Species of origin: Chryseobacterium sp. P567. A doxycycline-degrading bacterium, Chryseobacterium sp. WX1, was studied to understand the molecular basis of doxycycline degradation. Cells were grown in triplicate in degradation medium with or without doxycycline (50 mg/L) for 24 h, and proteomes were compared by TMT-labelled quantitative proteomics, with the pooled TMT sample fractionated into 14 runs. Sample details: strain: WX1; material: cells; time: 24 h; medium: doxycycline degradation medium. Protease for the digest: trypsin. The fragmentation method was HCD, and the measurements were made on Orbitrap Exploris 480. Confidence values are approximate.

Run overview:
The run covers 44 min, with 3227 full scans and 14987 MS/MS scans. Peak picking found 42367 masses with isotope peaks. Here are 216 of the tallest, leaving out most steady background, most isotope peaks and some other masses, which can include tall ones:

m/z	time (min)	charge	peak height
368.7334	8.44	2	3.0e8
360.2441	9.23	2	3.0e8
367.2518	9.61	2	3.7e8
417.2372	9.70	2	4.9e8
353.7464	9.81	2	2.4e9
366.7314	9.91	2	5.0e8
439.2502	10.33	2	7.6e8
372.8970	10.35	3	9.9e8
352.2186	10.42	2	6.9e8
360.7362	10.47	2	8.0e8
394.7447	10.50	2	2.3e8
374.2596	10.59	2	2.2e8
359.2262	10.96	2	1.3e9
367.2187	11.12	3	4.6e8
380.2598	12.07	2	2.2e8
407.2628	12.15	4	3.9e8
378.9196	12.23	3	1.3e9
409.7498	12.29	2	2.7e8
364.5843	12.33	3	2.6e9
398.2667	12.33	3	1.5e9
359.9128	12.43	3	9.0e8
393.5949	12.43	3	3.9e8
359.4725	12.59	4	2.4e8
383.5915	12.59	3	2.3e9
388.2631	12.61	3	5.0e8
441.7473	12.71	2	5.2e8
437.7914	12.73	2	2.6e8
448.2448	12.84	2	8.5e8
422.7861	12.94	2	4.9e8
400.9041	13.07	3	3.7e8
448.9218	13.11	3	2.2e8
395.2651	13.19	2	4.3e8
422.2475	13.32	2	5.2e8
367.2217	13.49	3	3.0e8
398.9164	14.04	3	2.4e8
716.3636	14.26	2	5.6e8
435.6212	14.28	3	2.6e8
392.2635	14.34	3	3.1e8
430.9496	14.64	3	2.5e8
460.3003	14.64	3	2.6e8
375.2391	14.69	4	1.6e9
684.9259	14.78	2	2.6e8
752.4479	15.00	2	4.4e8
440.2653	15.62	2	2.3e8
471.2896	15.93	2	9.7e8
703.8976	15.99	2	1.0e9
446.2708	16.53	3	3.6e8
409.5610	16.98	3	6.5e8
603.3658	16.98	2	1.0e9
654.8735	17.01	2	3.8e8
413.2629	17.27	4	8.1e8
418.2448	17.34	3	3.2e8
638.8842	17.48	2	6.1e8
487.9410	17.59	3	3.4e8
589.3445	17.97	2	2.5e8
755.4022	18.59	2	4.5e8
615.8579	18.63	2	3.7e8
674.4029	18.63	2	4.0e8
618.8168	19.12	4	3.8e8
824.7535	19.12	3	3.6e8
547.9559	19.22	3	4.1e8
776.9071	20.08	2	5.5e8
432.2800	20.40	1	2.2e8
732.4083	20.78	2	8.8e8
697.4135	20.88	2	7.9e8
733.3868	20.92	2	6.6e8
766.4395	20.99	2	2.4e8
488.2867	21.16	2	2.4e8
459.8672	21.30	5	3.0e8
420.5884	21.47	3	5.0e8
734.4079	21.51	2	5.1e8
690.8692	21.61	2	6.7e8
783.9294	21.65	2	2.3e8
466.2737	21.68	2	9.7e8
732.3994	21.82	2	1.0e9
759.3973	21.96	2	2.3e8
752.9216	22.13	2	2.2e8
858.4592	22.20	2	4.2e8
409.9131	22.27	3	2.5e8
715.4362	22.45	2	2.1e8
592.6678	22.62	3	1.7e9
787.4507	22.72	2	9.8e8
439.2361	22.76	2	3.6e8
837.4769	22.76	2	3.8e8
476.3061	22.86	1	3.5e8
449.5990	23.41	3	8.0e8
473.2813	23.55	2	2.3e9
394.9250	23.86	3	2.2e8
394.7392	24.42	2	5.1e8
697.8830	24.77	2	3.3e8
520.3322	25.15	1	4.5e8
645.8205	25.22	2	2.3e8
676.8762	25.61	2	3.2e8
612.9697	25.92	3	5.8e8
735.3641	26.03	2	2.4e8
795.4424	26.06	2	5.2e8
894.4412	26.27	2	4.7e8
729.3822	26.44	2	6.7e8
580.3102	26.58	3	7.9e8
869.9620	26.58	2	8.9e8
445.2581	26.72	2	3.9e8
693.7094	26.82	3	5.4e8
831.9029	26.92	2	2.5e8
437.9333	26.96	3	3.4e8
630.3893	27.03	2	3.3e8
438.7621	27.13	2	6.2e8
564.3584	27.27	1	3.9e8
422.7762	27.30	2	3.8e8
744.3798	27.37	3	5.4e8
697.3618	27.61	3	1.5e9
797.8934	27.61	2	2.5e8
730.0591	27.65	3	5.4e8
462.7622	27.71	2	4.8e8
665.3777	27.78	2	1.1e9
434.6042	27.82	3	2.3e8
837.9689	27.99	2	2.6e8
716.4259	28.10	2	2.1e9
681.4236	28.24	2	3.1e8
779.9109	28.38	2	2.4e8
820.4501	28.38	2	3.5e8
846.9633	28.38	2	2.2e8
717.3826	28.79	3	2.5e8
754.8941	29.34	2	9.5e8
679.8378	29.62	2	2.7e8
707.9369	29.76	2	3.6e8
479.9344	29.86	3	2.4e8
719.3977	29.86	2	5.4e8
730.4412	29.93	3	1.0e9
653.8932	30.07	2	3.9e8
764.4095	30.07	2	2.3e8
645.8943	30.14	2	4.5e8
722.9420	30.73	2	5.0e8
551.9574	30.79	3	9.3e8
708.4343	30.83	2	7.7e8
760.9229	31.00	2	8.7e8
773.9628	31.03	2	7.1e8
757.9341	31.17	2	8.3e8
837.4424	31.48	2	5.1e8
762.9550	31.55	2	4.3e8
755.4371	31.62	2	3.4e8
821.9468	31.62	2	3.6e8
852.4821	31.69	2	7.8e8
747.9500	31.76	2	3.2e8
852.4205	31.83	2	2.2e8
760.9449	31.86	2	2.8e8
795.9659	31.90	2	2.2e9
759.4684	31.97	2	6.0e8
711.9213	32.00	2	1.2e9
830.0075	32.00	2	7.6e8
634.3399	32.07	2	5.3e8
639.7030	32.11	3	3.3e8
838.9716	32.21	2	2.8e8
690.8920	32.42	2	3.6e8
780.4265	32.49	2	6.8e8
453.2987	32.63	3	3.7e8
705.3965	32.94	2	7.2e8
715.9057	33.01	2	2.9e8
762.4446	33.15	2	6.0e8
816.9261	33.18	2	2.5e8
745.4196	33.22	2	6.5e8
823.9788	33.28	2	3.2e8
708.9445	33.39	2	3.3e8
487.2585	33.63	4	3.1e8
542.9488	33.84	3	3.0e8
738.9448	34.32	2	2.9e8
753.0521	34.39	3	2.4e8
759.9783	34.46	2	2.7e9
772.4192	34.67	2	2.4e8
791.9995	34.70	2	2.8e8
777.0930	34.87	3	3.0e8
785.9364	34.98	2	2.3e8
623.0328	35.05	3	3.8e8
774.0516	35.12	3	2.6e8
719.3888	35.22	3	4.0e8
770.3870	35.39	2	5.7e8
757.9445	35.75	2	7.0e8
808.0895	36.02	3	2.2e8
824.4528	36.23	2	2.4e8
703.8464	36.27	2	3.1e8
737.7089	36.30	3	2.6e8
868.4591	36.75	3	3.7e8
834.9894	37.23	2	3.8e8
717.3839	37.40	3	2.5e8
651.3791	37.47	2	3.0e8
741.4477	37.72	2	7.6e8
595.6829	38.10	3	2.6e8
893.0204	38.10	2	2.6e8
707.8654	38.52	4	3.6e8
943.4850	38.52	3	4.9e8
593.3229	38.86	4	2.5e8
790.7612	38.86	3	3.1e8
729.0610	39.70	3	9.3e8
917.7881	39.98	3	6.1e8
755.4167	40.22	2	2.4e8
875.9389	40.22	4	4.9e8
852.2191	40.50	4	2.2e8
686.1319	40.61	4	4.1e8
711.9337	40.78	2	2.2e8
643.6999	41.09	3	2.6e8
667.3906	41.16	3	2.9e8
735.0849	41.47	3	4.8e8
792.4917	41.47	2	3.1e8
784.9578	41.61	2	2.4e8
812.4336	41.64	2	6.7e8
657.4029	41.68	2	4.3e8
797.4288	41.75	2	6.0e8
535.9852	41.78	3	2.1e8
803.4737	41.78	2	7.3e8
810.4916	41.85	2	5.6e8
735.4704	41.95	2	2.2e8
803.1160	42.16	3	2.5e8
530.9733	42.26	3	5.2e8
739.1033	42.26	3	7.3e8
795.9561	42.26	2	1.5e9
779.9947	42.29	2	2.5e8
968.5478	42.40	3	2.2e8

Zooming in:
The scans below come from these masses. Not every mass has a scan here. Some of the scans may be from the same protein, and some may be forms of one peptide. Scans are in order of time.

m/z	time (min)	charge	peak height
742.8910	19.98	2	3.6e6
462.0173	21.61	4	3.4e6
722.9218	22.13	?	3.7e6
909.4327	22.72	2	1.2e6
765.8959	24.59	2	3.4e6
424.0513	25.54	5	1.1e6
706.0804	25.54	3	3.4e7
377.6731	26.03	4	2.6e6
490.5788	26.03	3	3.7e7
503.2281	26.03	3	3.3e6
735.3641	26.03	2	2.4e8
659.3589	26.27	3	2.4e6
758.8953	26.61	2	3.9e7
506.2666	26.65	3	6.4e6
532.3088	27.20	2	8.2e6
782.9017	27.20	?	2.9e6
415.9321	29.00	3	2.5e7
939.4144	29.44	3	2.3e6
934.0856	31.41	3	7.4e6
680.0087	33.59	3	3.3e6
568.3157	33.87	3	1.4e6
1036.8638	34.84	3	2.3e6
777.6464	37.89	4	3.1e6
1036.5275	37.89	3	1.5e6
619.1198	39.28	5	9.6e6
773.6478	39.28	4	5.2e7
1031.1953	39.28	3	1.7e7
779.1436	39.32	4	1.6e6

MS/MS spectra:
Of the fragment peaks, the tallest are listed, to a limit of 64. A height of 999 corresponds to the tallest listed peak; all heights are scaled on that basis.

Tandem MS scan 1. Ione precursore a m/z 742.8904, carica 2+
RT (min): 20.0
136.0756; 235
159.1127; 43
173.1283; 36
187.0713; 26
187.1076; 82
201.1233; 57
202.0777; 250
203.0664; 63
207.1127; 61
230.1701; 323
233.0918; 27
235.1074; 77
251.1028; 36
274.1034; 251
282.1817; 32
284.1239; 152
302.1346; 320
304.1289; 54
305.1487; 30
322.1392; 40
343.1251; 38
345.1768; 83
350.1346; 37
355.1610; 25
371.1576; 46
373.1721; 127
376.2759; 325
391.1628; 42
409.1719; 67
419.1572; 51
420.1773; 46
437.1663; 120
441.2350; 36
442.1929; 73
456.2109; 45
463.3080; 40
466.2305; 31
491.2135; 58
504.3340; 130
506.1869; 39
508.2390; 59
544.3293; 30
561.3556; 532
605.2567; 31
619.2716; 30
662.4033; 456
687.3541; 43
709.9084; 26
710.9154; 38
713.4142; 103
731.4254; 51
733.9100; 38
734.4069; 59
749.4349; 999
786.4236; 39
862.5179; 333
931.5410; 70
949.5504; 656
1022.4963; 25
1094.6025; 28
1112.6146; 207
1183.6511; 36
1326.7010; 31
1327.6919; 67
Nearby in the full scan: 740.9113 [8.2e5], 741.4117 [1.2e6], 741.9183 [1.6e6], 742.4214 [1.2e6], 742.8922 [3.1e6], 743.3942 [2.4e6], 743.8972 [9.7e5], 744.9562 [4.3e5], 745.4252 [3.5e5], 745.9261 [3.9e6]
Best hit: VSDAYSLSTGQK[TMT6plex] (0.99)
From: UvrABC system protein A (uvrA, A0A411DID4, Chryseobacterium indologenes)
Ions assigned: y1 = 376.2759, y2 = 504.3340, y3 = 561.3556, y4 = 662.4033, y5 = 749.4349, y6 = 862.5179, y7 = 949.5504, y8 = 1112.6146, y9 = 1183.6511, b2 = 187.1076, b3 = 302.1346, b4 = 373.1721, y3-NH3 = 544.3293, y5-H2O = 731.4254, y7-H2O = 931.5410, y8-H2O = 1094.6025, b3-H2O = 284.1239, b4-H2O = 355.1610, b6-H2O = 605.2567, a2 = 159.1127, a4 = 345.1768, internal SL-CO = 173.1283, internal DA = 187.0713, internal SL = 201.1233, internal SD = 203.0664, internal AY-CO = 207.1127, internal YS-H2O = 233.0918, internal AY = 235.1074, internal YS = 251.1028, internal SDA = 274.1034, internal AYS-H2O = 304.1289, internal AYS = 322.1392, internal DAY = 350.1346, internal SDAY = 437.1663, Imm-Y = 136.0756, cleaved tag = 230.1701

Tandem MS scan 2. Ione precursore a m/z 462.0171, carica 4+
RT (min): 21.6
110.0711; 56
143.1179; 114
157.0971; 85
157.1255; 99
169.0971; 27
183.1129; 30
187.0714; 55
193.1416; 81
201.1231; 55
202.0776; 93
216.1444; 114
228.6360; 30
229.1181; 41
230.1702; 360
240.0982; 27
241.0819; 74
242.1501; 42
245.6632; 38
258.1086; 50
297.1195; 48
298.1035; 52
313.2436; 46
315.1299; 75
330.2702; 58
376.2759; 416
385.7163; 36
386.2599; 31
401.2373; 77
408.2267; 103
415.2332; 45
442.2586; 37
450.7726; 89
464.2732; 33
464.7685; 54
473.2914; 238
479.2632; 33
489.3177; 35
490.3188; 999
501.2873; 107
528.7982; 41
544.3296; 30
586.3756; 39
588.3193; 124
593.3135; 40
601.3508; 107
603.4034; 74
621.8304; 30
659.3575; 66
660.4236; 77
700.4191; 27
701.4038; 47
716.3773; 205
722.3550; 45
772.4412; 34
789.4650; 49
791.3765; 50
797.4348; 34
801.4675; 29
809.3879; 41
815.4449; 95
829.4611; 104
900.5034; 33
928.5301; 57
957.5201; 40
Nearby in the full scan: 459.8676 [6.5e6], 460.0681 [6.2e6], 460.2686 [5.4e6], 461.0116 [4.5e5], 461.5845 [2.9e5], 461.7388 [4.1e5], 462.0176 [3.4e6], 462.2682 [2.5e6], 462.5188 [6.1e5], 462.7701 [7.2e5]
Best hit: VGADK[TMT6plex]DLQEGINK[TMT6plex] (0.99)
From: Aconitate hydratase A (EU348_13135, A0A411DNX2, Chryseobacterium indologenes)
Ions assigned: y1 = 376.2759, y2 = 490.3188, y2++ = 245.6632, y3 = 603.4034, y4 = 660.4236, y5 = 789.4650, b2 = 157.0971, b5 = 700.4191, b6 = 815.4449, b6++ = 408.2267, b7 = 928.5301, b7++ = 464.7685, b8++ = 528.7982, b9++ = 593.3135, b10++ = 621.8304, y2-NH3 = 473.2914, y3-NH3 = 586.3756, y5-NH3 = 772.4412, y6-NH3 = 900.5034, b6-H2O = 797.4348, internal AD = 187.0714, internal DL-CO = 201.1231, internal DL = 229.1181, internal QE-H2O = 240.0982, internal LQ = 242.1501, internal QE = 258.1086, internal QEG-H2O = 297.1195, internal QEG = 315.1299, internal ADK[TMT6plex] = 544.3296, internal DK[TMT6plex]D = 588.3193, internal GADK[TMT6plex] = 601.3508, internal ADK[TMT6plex]D = 659.3575, internal DK[TMT6plex]DL = 701.4038, cleaved tag = 230.1702

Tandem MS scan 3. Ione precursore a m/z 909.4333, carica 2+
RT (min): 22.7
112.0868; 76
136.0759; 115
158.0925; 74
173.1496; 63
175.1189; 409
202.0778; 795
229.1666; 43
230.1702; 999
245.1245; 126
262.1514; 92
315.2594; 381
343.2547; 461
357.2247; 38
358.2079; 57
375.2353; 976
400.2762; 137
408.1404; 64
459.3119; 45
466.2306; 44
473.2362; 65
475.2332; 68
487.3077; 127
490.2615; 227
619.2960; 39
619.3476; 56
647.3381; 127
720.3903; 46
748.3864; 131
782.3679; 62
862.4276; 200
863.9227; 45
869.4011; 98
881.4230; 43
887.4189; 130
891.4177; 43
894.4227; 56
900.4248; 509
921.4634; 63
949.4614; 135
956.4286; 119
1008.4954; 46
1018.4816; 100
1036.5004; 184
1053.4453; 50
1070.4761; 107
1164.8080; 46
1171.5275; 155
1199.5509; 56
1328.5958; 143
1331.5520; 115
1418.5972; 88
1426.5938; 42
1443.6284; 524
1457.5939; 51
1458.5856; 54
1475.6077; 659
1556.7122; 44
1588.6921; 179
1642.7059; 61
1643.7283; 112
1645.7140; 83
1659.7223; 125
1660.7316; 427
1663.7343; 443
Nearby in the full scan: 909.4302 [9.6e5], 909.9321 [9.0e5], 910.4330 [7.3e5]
Best hit: [TMT6plex]-IGSC[Carbamidomethyl]TNSSYEDLSR (0.99)
From: Aconitate hydratase A (EU348_13135, A0A411DNX2, Chryseobacterium indologenes)
Ions assigned: y1 = 175.1189, y2 = 262.1514, y3 = 375.2353, y4 = 490.2615, y6 = 782.3679, y7 = 869.4011, y8 = 956.4286, y9 = 1070.4761, y10 = 1171.5275, y11 = 1331.5520, y12 = 1418.5972, y13 = 1475.6077, b1 = 343.2547, b2 = 400.2762, b3 = 487.3077, b4 = 647.3381, b5 = 748.3864, b6 = 862.4276, b7 = 949.4614, b8 = 1036.5004, b9 = 1199.5509, b10 = 1328.5958, b11 = 1443.6284, b12 = 1556.7122, b13 = 1643.7283, y1-NH3 = 158.0925, y2-NH3 = 245.1245, y3-H2O = 357.2247, y3-NH3 = 358.2079, y4-NH3 = 473.2362, y9-NH3 = 1053.4453, y13-H2O = 1457.5939, y13-NH3 = 1458.5856, b8-H2O = 1018.4816, b11-NH3 = 1426.5938, a1 = 315.2594, a3 = 459.3119, a4 = 619.3476, a5 = 720.3903, a7 = 921.4634, a8 = 1008.4954, prec-H2O++ = 900.4248, internal YED = 408.1404, Imm-R-NH3 = 112.0868, Imm-Y = 136.0759, cleaved tag = 230.1702

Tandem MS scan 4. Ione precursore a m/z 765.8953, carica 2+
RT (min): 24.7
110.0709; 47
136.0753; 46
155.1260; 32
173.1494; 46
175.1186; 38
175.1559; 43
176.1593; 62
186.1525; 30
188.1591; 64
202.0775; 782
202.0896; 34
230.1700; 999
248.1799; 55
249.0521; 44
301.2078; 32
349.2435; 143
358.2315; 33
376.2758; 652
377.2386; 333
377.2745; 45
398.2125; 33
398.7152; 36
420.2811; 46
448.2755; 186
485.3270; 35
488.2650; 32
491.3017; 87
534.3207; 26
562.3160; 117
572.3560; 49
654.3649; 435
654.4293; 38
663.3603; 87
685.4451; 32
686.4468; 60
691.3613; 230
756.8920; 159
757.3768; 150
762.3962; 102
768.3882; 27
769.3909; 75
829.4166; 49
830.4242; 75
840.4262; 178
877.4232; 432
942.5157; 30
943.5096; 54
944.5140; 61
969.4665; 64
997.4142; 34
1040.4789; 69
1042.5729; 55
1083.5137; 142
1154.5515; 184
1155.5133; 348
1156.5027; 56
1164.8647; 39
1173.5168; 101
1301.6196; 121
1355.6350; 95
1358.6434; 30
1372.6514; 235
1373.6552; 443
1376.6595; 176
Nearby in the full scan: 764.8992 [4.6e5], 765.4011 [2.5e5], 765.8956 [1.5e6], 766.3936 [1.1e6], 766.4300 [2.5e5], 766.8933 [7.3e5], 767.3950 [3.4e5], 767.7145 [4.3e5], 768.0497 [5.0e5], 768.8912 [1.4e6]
Best hit: [TMT6plex]-FANEADYDK[TMT6plex] (0.99)
From: Aconitate hydratase A (EU348_13135, A0A411DNX2, Chryseobacterium indologenes)
Ions assigned: y1 = 376.2758, y2 = 491.3017, y3 = 654.3649, y4 = 769.3909, y5 = 840.4262, y6 = 969.4665, y7 = 1083.5137, y8 = 1154.5515, b1 = 377.2386, b2 = 448.2755, b3 = 562.3160, b4 = 691.3613, b5 = 762.3962, b6 = 877.4232, b7 = 1040.4789, b8 = 1155.5133, a1 = 349.2435, a2 = 420.2811, a3 = 534.3207, a4 = 663.3603, prec-H2O++ = 756.8920, prec-NH3++ = 757.3768, Imm-Y = 136.0753, cleaved tag = 230.1700

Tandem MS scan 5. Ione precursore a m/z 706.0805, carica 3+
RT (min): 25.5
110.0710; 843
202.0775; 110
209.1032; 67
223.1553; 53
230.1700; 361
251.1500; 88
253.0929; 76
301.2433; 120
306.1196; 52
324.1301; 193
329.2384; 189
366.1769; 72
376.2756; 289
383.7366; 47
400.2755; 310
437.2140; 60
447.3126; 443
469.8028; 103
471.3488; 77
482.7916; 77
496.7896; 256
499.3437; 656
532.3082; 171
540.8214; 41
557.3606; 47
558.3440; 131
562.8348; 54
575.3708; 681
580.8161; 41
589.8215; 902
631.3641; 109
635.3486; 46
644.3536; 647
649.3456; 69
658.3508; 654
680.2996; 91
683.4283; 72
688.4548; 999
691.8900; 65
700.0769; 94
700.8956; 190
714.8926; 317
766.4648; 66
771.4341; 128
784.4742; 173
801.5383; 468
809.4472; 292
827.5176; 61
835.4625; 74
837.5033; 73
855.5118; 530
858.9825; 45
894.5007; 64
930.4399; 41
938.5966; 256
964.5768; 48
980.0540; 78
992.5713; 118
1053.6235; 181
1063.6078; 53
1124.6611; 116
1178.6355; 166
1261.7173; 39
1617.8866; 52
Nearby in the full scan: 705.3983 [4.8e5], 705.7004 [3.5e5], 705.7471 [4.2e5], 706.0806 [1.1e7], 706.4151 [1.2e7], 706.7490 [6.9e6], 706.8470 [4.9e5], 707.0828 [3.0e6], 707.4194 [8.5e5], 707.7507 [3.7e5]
Best hit: [TMT6plex]-VAVPSTAHADHLIQAK[TMT6plex] (0.99)
From: Aconitate hydratase A (EU348_13135, A0A411DNX2, Chryseobacterium indologenes)
Ions assigned: y1 = 376.2756, y2 = 447.3126, y3 = 575.3708, y4 = 688.4548, y5 = 801.5383, y6 = 938.5966, y6++ = 469.8028, y7 = 1053.6235, y8 = 1124.6611, y8++ = 562.8348, y9 = 1261.7173, y9++ = 631.3641, y13 = 1617.8866, y13++ = 809.4472, y14++ = 858.9825, y15++ = 894.5007, b1 = 329.2384, b2 = 400.2755, b3 = 499.3437, b5 = 683.4283, b6 = 784.4742, b7 = 855.5118, b8 = 992.5713, b8++ = 496.7896, b9 = 1063.6078, b9++ = 532.3082, b10 = 1178.6355, b10++ = 589.8215, b11++ = 658.3508, b12++ = 714.8926, b13++ = 771.4341, b14++ = 835.4625, y3-H2O = 557.3606, y3-NH3 = 558.3440, b6-H2O = 766.4648, b7-H2O = 837.5033, b10-H2O++ = 580.8161, b11-H2O++ = 649.3456, a1 = 301.2433, a3 = 471.3488, a7 = 827.5176, a8 = 964.5768, prec-H2O+++ = 700.0769, internal AH = 209.1032, internal HL-CO = 223.1553, internal HL = 251.1500, internal DH = 253.0929, internal HAD = 324.1301, internal DHL = 366.1769, internal ADHL = 437.2140, Imm-H = 110.0710, cleaved tag = 230.1700

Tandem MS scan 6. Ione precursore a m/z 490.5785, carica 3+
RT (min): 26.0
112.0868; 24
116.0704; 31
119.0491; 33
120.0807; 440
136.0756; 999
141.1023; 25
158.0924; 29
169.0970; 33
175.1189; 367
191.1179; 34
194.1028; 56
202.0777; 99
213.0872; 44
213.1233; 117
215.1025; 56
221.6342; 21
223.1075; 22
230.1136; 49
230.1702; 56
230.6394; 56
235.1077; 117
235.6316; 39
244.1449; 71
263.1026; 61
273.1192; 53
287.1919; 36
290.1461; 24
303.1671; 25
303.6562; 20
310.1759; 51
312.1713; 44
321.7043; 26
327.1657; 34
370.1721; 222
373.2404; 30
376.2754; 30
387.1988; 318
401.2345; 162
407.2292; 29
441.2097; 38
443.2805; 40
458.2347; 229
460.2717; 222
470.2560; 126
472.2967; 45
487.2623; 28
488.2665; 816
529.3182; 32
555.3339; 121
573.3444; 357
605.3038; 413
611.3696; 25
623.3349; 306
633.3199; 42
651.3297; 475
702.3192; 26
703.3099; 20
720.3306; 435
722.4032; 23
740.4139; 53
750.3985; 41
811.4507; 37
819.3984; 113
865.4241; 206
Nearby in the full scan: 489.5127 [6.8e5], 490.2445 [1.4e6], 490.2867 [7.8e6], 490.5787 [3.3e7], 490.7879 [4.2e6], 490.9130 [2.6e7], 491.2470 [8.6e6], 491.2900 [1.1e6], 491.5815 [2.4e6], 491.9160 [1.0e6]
Best hit: [TMT6plex]-GNSYVDFAPDR (0.99)
From: Aconitate hydratase A (EU348_13135, A0A411DNX2, Chryseobacterium indologenes)
Ions assigned: y1 = 175.1189, y2 = 290.1461, y3 = 387.1988, y3++ = 194.1028, y4 = 458.2347, y5 = 605.3038, y6 = 720.3306, y7 = 819.3984, b1 = 287.1919, b2 = 401.2345, b3 = 488.2665, b4 = 651.3297, b5 = 750.3985, b6 = 865.4241, y1-NH3 = 158.0924, y2-NH3 = 273.1192, y3-NH3 = 370.1721, y4-NH3 = 441.2097, y6-H2O = 702.3192, y6-NH3 = 703.3099, b3-H2O = 470.2560, b4-H2O = 633.3199, a2 = 373.2404, a3 = 460.2717, a4 = 623.3349, a5 = 722.4032, internal AP-CO = 141.1023, internal AP = 169.0970, internal PD = 213.0872, internal VD = 215.1025, internal DF-CO = 235.1077, internal DF = 263.1026, Imm-R-NH3 = 112.0868, Imm-F = 120.0807, Imm-Y = 136.0756, cleaved tag = 230.1702

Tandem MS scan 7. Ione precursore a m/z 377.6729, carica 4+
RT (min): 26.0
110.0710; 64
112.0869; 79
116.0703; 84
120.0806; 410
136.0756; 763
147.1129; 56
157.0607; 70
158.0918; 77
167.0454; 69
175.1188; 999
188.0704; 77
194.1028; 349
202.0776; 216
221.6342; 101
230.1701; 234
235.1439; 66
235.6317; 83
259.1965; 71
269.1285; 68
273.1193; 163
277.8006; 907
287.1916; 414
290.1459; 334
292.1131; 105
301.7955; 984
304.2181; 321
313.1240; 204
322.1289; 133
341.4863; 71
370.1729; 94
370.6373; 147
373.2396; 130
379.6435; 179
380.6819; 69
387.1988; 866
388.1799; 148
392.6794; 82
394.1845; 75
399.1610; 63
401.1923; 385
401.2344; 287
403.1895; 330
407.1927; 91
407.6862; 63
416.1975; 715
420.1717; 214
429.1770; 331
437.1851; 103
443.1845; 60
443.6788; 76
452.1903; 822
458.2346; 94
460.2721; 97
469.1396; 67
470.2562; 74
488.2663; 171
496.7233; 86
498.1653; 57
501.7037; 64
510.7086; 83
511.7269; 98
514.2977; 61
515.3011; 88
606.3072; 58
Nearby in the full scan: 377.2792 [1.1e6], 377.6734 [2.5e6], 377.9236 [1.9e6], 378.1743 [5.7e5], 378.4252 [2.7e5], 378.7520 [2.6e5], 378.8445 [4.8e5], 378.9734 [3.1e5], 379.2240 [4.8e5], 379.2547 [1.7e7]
Against scan 6, this peptide measures about 37.95 Da heavier. Shared peaks include scan 6's b1, b2, b3, y1, y2, y3, y3++ and y4.
Best hit: [TMT6plex]-GNSYVDFAPDR, carrying a calcium ion in place of two protons (+37.947 Da) at an undetermined site (0.90)
From: Aconitate hydratase A (EU348_13135, A0A411DNX2, Chryseobacterium indologenes)
Ions assigned: y1 = 175.1188, y2 = 290.1459, y3 = 387.1988, y3++ = 194.1028, y4 = 458.2346, y6++ = 379.6435, y7++ = 429.1770, y8++ = 510.7086, b1 = 287.1916, b2 = 401.2344, b3 = 488.2663, y1-NH3 = 158.0918, y2-NH3 = 273.1193, y3-NH3 = 370.1729, y6-H2O++ = 370.6373, y7-H2O++ = 420.1717, y8-H2O++ = 501.7037, b3-H2O = 470.2562, a1 = 259.1965, a2 = 373.2396, a3 = 460.2721, internal D[Cation:Ca]FAP = 469.1396, Imm-R-NH3 = 112.0869, Imm-F = 120.0806, Imm-Y = 136.0756, cleaved tag = 230.1701

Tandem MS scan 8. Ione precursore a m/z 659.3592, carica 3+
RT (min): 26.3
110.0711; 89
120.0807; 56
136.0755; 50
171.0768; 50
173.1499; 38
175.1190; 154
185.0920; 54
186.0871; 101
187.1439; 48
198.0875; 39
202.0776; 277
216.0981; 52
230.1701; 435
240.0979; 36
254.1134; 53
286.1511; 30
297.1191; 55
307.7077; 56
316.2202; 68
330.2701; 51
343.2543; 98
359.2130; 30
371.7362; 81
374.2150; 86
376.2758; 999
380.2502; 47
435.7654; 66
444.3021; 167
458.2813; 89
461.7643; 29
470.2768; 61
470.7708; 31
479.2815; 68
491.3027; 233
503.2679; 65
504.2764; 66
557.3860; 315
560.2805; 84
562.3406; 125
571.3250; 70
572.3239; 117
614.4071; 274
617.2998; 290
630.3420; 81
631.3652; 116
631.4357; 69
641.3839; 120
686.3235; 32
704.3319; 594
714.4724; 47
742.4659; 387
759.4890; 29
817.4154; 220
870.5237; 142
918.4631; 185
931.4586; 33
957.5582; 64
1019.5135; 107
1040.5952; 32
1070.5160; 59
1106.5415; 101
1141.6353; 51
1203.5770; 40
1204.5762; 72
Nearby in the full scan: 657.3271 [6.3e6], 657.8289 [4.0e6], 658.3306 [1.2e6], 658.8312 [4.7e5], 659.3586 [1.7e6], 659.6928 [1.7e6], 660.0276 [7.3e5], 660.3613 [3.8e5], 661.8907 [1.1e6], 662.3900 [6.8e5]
Best hit: [TMT6plex]-ITLGQQSTTLSGGEAQR (0.99)
From: UvrABC system protein A (uvrA, A0A411DID4, Chryseobacterium indologenes)
Ions assigned: y1 = 175.1190, y3 = 374.2150, y5 = 560.2805, y6 = 617.2998, y7 = 704.3319, y8 = 817.4154, y9 = 918.4631, y10 = 1019.5135, y11 = 1106.5415, b1 = 343.2543, b2 = 444.3021, b3 = 557.3860, b4 = 614.4071, b5 = 742.4659, b6 = 870.5237, b7 = 957.5582, y2-NH3 = 286.1511, y7-H2O = 686.3235, b8-H2O = 1040.5952, b9-H2O = 1141.6353, a5 = 714.4724, internal GQ = 186.0871, internal QS-H2O = 198.0875, internal QS = 216.0981, cleaved tag = 230.1701

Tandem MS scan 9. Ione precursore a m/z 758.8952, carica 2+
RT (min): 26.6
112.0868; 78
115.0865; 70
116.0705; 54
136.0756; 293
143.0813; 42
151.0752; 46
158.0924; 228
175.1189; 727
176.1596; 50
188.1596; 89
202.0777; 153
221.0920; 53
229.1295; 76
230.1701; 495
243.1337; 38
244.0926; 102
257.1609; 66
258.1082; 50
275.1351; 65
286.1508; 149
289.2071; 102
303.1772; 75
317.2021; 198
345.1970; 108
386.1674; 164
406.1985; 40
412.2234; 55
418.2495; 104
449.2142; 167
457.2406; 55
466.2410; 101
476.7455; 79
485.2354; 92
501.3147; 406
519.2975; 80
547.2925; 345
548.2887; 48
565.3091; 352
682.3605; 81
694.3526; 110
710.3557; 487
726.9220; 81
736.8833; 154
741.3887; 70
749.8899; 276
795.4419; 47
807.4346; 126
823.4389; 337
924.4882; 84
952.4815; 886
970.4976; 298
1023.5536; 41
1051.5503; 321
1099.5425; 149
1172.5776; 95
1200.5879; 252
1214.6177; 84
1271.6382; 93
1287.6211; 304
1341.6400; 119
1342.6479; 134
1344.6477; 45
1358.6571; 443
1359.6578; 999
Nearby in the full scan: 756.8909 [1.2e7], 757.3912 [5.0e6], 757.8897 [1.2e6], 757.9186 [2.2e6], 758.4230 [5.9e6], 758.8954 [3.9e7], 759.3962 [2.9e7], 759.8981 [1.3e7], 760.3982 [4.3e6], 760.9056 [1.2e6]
Best hit: [TMT6plex]-STEYIEVYGAR (0.99)
From: UvrABC system protein A (uvrA, A0A411DID4, Chryseobacterium indologenes)
Ions assigned: y1 = 175.1189, y3 = 303.1772, y4 = 466.2410, y5 = 565.3091, y6 = 694.3526, y7 = 807.4346, y8 = 970.4976, y9 = 1099.5425, y10 = 1200.5879, b1 = 317.2021, b2 = 418.2495, b3 = 547.2925, b4 = 710.3557, b5 = 823.4389, b6 = 952.4815, b7 = 1051.5503, b8 = 1214.6177, b9 = 1271.6382, y1-NH3 = 158.0924, y2-NH3 = 229.1295, y3-NH3 = 286.1508, y4-NH3 = 449.2142, y8-H2O++ = 476.7455, a1 = 289.2071, a3 = 519.2975, a4 = 682.3605, a5 = 795.4419, a6 = 924.4882, a7 = 1023.5536, prec-H2O++ = 749.8899, internal YG = 221.0920, internal IE = 243.1337, internal EYI = 406.1985, Imm-R-NH3 = 112.0868, Imm-Y = 136.0756, cleaved tag = 230.1701

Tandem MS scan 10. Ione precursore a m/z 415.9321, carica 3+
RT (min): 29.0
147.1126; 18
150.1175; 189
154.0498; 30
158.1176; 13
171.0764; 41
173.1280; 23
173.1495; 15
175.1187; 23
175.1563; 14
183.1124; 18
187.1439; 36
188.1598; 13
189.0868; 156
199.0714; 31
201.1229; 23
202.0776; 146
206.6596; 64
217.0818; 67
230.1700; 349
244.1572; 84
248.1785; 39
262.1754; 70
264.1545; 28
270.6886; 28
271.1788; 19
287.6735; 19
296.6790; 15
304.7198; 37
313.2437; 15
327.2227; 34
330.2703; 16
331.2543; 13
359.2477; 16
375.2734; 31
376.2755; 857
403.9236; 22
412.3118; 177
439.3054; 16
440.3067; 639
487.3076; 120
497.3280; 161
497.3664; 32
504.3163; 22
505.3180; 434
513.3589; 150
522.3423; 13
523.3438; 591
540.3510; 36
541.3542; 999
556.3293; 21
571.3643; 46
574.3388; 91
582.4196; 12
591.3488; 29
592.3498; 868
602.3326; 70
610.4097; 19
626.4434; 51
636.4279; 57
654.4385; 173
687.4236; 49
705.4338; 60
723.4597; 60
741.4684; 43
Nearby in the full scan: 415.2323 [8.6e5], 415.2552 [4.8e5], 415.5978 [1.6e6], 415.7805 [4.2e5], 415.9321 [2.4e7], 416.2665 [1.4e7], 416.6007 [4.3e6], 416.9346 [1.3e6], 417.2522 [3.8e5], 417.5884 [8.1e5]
Best hit: [TMT6plex]-PLTLSEK[TMT6plex] (0.99)
From: Aconitate hydratase A (EU348_13135, A0A411DNX2, Chryseobacterium indologenes)
Ions assigned: y1 = 376.2755, y2 = 505.3180, y3 = 592.3498, y3++ = 296.6790, y4 = 705.4338, b1 = 327.2227, b2 = 440.3067, b3 = 541.3542, b4 = 654.4385, b5 = 741.4684, y1-NH3 = 359.2477, y2-H2O = 487.3076, y2-H2O++ = 244.1572, y3-H2O = 574.3388, y3-H2O++ = 287.6735, y4-H2O = 687.4236, b3-H2O = 523.3438, b4-H2O = 636.4279, b5-H2O = 723.4597, a2 = 412.3118, a3 = 513.3589, a4 = 626.4434, internal LS-CO = 173.1280, internal LS-H2O = 183.1124, internal SE-CO = 189.0868, internal SE-H2O = 199.0714, internal LS = 201.1229, internal SE = 217.0818, cleaved tag = 230.1700

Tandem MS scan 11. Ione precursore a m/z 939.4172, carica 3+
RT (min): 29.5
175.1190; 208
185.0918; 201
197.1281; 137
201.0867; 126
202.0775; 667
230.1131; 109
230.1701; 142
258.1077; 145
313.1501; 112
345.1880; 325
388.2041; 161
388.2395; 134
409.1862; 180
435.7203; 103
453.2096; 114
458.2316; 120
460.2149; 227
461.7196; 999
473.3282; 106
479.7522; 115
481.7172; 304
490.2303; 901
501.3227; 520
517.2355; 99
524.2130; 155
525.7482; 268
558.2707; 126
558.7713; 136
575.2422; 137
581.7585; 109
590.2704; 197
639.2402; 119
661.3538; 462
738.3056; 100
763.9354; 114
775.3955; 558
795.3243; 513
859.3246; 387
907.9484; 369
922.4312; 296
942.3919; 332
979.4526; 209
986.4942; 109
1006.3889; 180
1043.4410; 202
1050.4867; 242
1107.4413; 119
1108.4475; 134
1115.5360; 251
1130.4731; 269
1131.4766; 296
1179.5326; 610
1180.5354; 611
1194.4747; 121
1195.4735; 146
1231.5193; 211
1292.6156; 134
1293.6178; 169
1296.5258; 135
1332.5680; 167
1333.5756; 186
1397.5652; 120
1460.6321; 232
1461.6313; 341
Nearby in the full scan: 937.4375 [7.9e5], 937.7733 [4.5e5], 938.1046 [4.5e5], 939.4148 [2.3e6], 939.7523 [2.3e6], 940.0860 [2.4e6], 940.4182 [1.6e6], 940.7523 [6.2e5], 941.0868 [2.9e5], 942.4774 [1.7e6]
Best hit: [TMT6plex]-GTIC[Carbamidomethyl]NM[Oxidation]GAEIGATTSTFGYDDSM[Oxidation]R (0.99)
From: Aconitate hydratase A (EU348_13135, A0A411DNX2, Chryseobacterium indologenes)
Ions assigned: y1 = 175.1190, y3 = 409.1862, y4 = 524.2130, y5 = 639.2402, y7 = 859.3246, y8 = 1006.3889, y9 = 1107.4413, y10 = 1194.4747, b2 = 388.2395, b3 = 501.3227, b4 = 661.3538, b5 = 775.3955, b6 = 922.4312, b7 = 979.4526, b8 = 1050.4867, b9 = 1179.5326, b10 = 1292.6156, y3-CH4SO = 345.1880, y4-CH4SO = 460.2149, y5-CH4SO = 575.2422, y6-CH4SO = 738.3056, y7-CH4SO = 795.3243, y8-CH4SO = 942.3919, y9-CH4SO = 1043.4410, y10-CH4SO = 1130.4731, y11-CH4SO = 1231.5193, y12-CH4SO = 1332.5680, y14-CH4SO = 1460.6321, b8-CH4SO = 986.4942, b9-CH4SO = 1115.5360, a3 = 473.3282, internal GAT = 230.1131, internal GAE = 258.1077, cleaved tag = 230.1701, y9 isotope = 1108.4475, y10-CH4SO isotope = 1131.4766, b9 isotope = 1180.5354, y10 isotope = 1195.4735, b10 isotope = 1293.6178, y12-CH4SO isotope = 1333.5756, y14-CH4SO isotope = 1461.6313

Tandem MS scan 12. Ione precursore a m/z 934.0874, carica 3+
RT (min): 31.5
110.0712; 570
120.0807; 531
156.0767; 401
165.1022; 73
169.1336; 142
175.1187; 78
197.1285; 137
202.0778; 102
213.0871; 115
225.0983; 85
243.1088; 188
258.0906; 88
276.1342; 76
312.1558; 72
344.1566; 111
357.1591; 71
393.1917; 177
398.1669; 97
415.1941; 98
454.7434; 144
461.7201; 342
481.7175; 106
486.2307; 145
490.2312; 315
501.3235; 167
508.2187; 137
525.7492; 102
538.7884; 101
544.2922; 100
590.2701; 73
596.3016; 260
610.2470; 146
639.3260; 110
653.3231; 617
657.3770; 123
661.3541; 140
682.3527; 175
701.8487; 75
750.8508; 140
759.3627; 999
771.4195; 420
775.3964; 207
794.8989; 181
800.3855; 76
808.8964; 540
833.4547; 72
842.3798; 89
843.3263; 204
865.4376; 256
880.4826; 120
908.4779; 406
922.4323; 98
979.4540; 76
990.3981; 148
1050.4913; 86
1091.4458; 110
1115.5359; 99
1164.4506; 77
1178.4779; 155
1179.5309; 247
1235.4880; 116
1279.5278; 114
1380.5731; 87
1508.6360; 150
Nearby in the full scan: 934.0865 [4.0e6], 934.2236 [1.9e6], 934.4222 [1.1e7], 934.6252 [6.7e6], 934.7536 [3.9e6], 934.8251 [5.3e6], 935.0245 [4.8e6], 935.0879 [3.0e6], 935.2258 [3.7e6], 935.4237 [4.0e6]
Relative to scan 11, the neutral mass is about 15.99 Da lighter. Shared peaks include scan 11's b3, b4, b5, b6, b7, b8, b9 and y1. Shifted by that mass: scan 11's y3 to 393.1917, y4 to 508.2187, y7 to 843.3263, y8 to 990.3981, y9 to 1091.4458.
Best hit: [TMT6plex]-GTIC[Carbamidomethyl]NM[Oxidation]GAEIGATTSTFGYDDSMR (0.99)
From: Aconitate hydratase A (EU348_13135, A0A411DNX2, Chryseobacterium indologenes)
Ions assigned: y1 = 175.1187, y3 = 393.1917, y4 = 508.2187, y7 = 843.3263, y8 = 990.3981, y9 = 1091.4458, y10 = 1178.4779, y11 = 1279.5278, y12 = 1380.5731, y14 = 1508.6360, b3 = 501.3235, b4 = 661.3541, b5 = 775.3964, b6 = 922.4323, b7 = 979.4540, b8 = 1050.4913, b9 = 1179.5309, b9-CH4SO = 1115.5359, Imm-F = 120.0807

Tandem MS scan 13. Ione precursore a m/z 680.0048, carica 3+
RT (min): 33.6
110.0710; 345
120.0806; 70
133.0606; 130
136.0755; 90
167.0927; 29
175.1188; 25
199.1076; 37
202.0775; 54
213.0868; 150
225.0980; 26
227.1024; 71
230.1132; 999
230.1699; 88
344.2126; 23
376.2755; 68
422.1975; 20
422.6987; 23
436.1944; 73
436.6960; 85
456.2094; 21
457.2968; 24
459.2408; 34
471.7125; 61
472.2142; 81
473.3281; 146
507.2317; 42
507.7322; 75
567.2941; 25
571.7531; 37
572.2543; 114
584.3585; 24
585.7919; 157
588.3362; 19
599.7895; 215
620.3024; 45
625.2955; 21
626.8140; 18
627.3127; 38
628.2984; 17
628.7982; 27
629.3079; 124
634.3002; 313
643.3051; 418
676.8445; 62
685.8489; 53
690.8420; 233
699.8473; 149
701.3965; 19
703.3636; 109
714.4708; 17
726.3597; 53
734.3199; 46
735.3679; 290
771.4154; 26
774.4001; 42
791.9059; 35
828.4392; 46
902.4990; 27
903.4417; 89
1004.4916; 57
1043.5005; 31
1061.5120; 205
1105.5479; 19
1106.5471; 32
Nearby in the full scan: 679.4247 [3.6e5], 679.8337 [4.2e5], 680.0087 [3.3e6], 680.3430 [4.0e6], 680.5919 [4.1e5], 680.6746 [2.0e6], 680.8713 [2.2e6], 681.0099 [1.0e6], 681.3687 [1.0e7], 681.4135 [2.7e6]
Best hit: [TMT6plex]-NLMDAETGHSLALPEPN (0.90)
From: UvrABC system protein A (uvrA, A0A411DID4, Chryseobacterium indologenes)
Ions assigned: y1 = 133.0606, y2 = 230.1132, y4 = 456.2094, b1 = 344.2126, b2 = 457.2968, b3 = 588.3362, b4 = 703.3636, b5 = 774.4001, b6 = 903.4417, b7 = 1004.4916, b8 = 1061.5120, b9++ = 599.7895, b10++ = 643.3051, b11++ = 699.8473, b12++ = 735.3679, b13++ = 791.9059, y2-NH3 = 213.0868, b8-H2O = 1043.5005, b10-H2O++ = 634.3002, b11-H2O++ = 690.8420, b12-H2O++ = 726.3597, internal PE-CO = 199.1076, internal HS = 225.0980, internal PE = 227.1024, Imm-H = 110.0710, cleaved tag = 230.1699

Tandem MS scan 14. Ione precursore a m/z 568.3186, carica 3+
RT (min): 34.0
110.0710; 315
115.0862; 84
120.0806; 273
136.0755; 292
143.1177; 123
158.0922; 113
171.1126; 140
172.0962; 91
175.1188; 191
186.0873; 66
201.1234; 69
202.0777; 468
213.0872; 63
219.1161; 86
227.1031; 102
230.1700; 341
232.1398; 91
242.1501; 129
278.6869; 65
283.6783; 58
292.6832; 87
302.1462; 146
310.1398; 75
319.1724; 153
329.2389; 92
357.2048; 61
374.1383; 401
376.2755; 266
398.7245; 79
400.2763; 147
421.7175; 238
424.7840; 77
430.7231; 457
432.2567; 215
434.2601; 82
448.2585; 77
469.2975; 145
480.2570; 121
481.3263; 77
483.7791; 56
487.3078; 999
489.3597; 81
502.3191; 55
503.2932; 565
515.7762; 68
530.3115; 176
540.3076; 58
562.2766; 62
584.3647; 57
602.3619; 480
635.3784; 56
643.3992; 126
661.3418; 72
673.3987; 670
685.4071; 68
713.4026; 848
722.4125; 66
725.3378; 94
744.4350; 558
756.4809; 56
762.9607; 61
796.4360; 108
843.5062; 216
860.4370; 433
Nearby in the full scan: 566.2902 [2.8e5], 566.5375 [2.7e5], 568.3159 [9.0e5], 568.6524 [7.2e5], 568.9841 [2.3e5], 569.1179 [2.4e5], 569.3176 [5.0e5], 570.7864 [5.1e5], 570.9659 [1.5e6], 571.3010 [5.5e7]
Best hit: [TMT6plex]-VASPEM[Oxidation]VAAVAISGR (0.99)
From: Aconitate hydratase A (EU348_13135, A0A411DNX2, Chryseobacterium indologenes)
Ions assigned: y1 = 175.1188, y2 = 232.1398, y3 = 319.1724, y4 = 432.2567, y5 = 503.2932, y6 = 602.3619, y7 = 673.3987, y8 = 744.4350, y9 = 843.5062, b1 = 329.2389, b2 = 400.2763, b3 = 487.3078, b4 = 584.3647, b5 = 713.4026, b6 = 860.4370, y1-NH3 = 158.0922, y3-NH3 = 302.1462, b3-H2O = 469.2975, b6-CH4SO = 796.4360, a5 = 685.4071, internal VA-CO = 143.1177, internal VA = 171.1126, internal IS = 201.1234, internal PE = 227.1031, internal VAA = 242.1501, internal PEM[Oxidation] = 374.1383, cleaved tag = 230.1700

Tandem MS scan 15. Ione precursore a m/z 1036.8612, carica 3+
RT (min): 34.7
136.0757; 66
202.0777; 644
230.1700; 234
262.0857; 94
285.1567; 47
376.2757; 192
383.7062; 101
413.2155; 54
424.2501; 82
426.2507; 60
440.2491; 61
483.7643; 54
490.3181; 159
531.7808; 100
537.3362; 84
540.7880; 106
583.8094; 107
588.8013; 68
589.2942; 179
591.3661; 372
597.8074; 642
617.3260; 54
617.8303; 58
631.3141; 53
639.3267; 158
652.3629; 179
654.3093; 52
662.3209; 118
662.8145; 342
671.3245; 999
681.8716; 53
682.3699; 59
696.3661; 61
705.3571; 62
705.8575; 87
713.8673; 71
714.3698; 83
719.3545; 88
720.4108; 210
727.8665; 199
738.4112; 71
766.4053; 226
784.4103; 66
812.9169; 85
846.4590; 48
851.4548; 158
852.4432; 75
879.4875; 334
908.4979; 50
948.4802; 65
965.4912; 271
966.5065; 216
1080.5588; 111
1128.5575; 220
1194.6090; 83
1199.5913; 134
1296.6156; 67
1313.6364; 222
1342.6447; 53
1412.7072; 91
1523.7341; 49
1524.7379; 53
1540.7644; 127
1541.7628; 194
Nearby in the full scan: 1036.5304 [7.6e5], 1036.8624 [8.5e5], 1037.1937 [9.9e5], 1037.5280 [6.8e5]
Best hit: [TMT6plex]-GHLDNISNNM[Oxidation]LIGAVNAYNMETNK[TMT6plex] as its M+1 isotope (0.99)
From: Aconitate hydratase A (EU348_13135, A0A411DNX2, Chryseobacterium indologenes)
Ions assigned: y1 = 376.2757, y2 = 490.3181, y3 = 591.3661, y4 = 720.4108, y5 = 851.4548, y6 = 965.4912, y7 = 1128.5575, y8 = 1199.5913, y9 = 1313.6364, y10 = 1412.7072, y12 = 1540.7644, b2 = 424.2501, b3 = 537.3362, b4 = 652.3629, b5 = 766.4053, b5++ = 383.7062, b6 = 879.4875, b6++ = 440.2491, b7++ = 483.7643, b8 = 1080.5588, b8++ = 540.7880, b9 = 1194.6090, b9++ = 597.8074, b10++ = 671.3245, b11++ = 727.8665, b12++ = 784.4103, b13++ = 812.9169, y9-NH3 = 1296.6156, y12-NH3 = 1523.7341, b8-H2O++ = 531.7808, b9-H2O++ = 588.8013, b9-NH3++ = 589.2942, b10-H2O++ = 662.3209, b10-NH3++ = 662.8145, b11-NH3++ = 719.3545, a5 = 738.4112, internal NM[Oxidation] = 262.0857, internal AVN = 285.1567, Imm-Y = 136.0757, cleaved tag = 230.1700, y12-NH3 isotope = 1524.7379, y12 isotope = 1541.7628

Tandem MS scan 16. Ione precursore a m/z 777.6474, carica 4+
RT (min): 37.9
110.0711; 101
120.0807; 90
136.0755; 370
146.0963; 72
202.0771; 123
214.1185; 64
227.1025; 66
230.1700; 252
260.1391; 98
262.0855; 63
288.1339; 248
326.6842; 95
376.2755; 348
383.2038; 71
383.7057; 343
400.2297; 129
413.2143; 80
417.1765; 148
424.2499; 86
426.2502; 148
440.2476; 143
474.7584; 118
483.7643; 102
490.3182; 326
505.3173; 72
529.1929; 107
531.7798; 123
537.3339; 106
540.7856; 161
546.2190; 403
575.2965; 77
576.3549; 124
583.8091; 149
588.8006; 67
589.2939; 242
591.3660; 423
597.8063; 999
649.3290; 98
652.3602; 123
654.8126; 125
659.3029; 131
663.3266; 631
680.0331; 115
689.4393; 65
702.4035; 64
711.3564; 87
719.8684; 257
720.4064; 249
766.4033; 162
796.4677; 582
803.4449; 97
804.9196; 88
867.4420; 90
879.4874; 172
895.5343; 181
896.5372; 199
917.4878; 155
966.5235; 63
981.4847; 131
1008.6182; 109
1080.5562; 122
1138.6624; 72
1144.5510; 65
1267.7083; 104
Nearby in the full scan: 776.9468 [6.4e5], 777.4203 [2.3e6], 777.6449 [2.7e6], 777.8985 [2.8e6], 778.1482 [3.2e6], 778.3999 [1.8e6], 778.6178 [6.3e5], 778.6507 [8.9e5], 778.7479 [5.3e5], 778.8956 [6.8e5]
Best hit: [TMT6plex]-GHLDNISNNMLIGAVNAYNM[Oxidation]ETNK[TMT6plex] (0.99)
From: Aconitate hydratase A (EU348_13135, A0A411DNX2, Chryseobacterium indologenes)
Ions assigned: y1 = 376.2755, y2 = 490.3182, y3 = 591.3660, y4 = 720.4064, y5 = 867.4420, y6 = 981.4847, y7 = 1144.5510, b2 = 424.2499, b3 = 537.3339, b4 = 652.3602, b4++ = 326.6842, b5 = 766.4033, b5++ = 383.7057, b6 = 879.4874, b6++ = 440.2476, b7 = 966.5235, b7++ = 483.7643, b8 = 1080.5562, b8++ = 540.7856, b9++ = 597.8063, b10++ = 663.3266, b11++ = 719.8684, b13++ = 804.9196, y4-H2O = 702.4035, y5-CH4SO = 803.4449, y6-CH4SO = 917.4878, b7-H2O++ = 474.7584, b8-H2O++ = 531.7798, b9-H2O++ = 588.8006, b9-NH3++ = 589.2939, b10-NH3++ = 654.8126, b11-NH3++ = 711.3564, internal VN = 214.1185, internal NM[Oxidation] = 262.0855, Imm-H = 110.0711, Imm-Y = 136.0755, cleaved tag = 230.1700

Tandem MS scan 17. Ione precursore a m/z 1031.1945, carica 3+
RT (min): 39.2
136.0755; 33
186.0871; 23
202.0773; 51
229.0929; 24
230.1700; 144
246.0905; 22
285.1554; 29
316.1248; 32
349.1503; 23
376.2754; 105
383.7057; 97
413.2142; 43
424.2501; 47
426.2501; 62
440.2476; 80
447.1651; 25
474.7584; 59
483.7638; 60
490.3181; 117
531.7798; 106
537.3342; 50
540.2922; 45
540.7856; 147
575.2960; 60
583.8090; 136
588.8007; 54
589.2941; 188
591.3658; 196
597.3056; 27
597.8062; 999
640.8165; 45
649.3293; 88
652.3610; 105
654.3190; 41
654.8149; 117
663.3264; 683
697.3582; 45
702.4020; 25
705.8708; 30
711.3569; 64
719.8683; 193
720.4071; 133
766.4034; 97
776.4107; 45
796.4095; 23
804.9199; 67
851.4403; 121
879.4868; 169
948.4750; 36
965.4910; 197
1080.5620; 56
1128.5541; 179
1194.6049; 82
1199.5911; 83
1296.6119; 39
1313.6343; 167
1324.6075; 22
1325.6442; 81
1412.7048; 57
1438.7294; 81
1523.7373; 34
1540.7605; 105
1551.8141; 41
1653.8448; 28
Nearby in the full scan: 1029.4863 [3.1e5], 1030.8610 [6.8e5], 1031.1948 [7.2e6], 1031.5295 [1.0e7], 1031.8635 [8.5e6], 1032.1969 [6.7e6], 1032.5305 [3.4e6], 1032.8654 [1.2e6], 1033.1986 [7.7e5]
Relative to scan 16, this peptide measures about 16.00 Da lighter. The peaks in common include that scan's b9++, b10++, b11++, b13++, y1, y2, y3 and y4. Moved by the same mass: scan 16's y5 to 851.4403, y6 to 965.4910, y7 to 1128.5541.
Best hit: [TMT6plex]-GHLDNISNNMLIGAVNAYNMETNK[TMT6plex] (0.99)
From: Aconitate hydratase A (EU348_13135, A0A411DNX2, Chryseobacterium indologenes)
Ions assigned: y1 = 376.2754, y2 = 490.3181, y3 = 591.3658, y4 = 720.4071, y5 = 851.4403, y6 = 965.4910, y7 = 1128.5541, y8 = 1199.5911, y9 = 1313.6343, y10 = 1412.7048, y12 = 1540.7605, y13 = 1653.8448, b2 = 424.2501, b3 = 537.3342, b4 = 652.3610, b5 = 766.4034, b5++ = 383.7057, b6 = 879.4868, b6++ = 440.2476, b7++ = 483.7638, b8 = 1080.5620, b8++ = 540.7856, b9 = 1194.6049, b9++ = 597.8062, b10 = 1325.6442, b10++ = 663.3264, b11 = 1438.7294, b11++ = 719.8683, b12 = 1551.8141, b12++ = 776.4107, b13++ = 804.9199, y4-H2O = 702.4020, y9-NH3 = 1296.6119, y12-NH3 = 1523.7373, b7-H2O++ = 474.7584, b8-H2O++ = 531.7798, b9-H2O++ = 588.8007, b9-NH3++ = 589.2941, b10-H2O++ = 654.3190, b10-NH3++ = 654.8149, b11-NH3++ = 711.3569, b13-NH3++ = 796.4095, internal NA = 186.0871, internal NN = 229.0929, internal NM = 246.0905, internal AVN = 285.1554, internal SNN = 316.1248, internal NAY = 349.1503, internal SNNM = 447.1651, Imm-Y = 136.0755, cleaved tag = 230.1700

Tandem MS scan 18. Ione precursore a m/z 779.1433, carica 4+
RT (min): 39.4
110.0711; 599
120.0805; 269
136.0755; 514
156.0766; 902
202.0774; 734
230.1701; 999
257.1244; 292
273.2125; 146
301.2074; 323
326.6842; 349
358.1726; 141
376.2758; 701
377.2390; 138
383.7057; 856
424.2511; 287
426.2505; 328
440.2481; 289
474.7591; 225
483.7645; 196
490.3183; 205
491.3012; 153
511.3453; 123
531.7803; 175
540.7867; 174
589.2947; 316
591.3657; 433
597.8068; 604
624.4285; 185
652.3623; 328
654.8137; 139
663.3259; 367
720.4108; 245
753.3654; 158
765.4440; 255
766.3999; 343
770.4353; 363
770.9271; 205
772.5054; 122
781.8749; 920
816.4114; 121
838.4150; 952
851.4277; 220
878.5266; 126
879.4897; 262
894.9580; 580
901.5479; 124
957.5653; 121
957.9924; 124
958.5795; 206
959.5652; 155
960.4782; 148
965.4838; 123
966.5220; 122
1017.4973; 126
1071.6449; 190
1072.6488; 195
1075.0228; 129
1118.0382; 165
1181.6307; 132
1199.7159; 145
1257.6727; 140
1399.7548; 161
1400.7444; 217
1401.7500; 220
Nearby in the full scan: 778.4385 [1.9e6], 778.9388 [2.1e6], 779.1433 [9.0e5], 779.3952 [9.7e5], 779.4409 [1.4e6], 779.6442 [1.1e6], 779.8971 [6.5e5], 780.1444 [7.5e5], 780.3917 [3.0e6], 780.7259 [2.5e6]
Best hit: no reliable match

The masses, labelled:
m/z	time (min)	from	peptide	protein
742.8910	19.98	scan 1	VSDAYSLSTGQK[TMT6plex]	uvrA
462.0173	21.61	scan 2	VGADK[TMT6plex]DLQEGINK[TMT6plex]	Aconitate hydratase A (A0A411DNX2)
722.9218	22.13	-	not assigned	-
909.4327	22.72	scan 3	[TMT6plex]-IGSC[Carbamidomethyl]TNSSYEDLSR	Aconitate hydratase A (A0A411DNX2)
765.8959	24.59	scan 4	[TMT6plex]-FANEADYDK[TMT6plex]	Aconitate hydratase A (A0A411DNX2)
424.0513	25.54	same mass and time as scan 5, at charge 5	[TMT6plex]-VAVPSTAHADHLIQAK[TMT6plex]	Aconitate hydratase A (A0A411DNX2)
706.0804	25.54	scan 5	[TMT6plex]-VAVPSTAHADHLIQAK[TMT6plex]	Aconitate hydratase A (A0A411DNX2)
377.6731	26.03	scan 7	[TMT6plex]-GNSYVDFAPDR plus a calcium ion in place of two protons (+37.947 Da), site not determined	Aconitate hydratase A (A0A411DNX2)
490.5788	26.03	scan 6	[TMT6plex]-GNSYVDFAPDR	Aconitate hydratase A (A0A411DNX2)
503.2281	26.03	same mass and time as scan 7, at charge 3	[TMT6plex]-GNSYVDFAPDR, carrying a calcium ion in place of two protons (+37.947 Da) at an undetermined site	Aconitate hydratase A (A0A411DNX2)
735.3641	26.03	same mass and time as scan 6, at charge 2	[TMT6plex]-GNSYVDFAPDR	Aconitate hydratase A (A0A411DNX2)
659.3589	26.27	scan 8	[TMT6plex]-ITLGQQSTTLSGGEAQR	uvrA
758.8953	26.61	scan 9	[TMT6plex]-STEYIEVYGAR	uvrA
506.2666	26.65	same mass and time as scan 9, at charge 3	[TMT6plex]-STEYIEVYGAR	uvrA
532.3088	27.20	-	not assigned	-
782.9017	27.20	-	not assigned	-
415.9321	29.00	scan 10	[TMT6plex]-PLTLSEK[TMT6plex]	Aconitate hydratase A (A0A411DNX2)
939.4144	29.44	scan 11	[TMT6plex]-GTIC[Carbamidomethyl]NM[Oxidation]GAEIGATTSTFGYDDSM[Oxidation]R	Aconitate hydratase A (A0A411DNX2)
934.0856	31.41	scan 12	[TMT6plex]-GTIC[Carbamidomethyl]NM[Oxidation]GAEIGATTSTFGYDDSMR	Aconitate hydratase A (A0A411DNX2)
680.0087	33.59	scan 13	[TMT6plex]-NLMDAETGHSLALPEPN	uvrA
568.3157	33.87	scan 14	[TMT6plex]-VASPEM[Oxidation]VAAVAISGR	Aconitate hydratase A (A0A411DNX2)
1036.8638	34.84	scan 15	[TMT6plex]-GHLDNISNNM[Oxidation]LIGAVNAYNMETNK[TMT6plex] as its M+1 isotope	Aconitate hydratase A (A0A411DNX2)
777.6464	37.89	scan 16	[TMT6plex]-GHLDNISNNMLIGAVNAYNM[Oxidation]ETNK[TMT6plex]	Aconitate hydratase A (A0A411DNX2)
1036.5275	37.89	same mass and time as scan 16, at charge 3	[TMT6plex]-GHLDNISNNMLIGAVNAYNM[Oxidation]ETNK[TMT6plex]	Aconitate hydratase A (A0A411DNX2)
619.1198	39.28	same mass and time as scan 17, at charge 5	[TMT6plex]-GHLDNISNNMLIGAVNAYNMETNK[TMT6plex]	Aconitate hydratase A (A0A411DNX2)
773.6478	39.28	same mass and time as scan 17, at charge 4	[TMT6plex]-GHLDNISNNMLIGAVNAYNMETNK[TMT6plex]	Aconitate hydratase A (A0A411DNX2)
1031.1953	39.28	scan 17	[TMT6plex]-GHLDNISNNMLIGAVNAYNMETNK[TMT6plex]	Aconitate hydratase A (A0A411DNX2)
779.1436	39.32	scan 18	not assigned	-

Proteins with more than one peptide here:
- Scans 1, 8, 9 and 13: 4 peptides of UvrABC system protein A (uvrA, A0A411DID4, Chryseobacterium indologenes). These scans cover residues 4-14, 119-130, 253-269 and 823-839 of its 943 residues.
- Scans 2, 3, 4, 5, 6, 7, 10, 11, 12, 14, 15, 16 and 17: 9 peptides of Aconitate hydratase A (EU348_13135, A0A411DNX2, Chryseobacterium indologenes). These scans cover residues 29-35, 53-63, 86-114, 249-272, 356-369, 465-479, 583-606 and 684-692 of its 755 residues.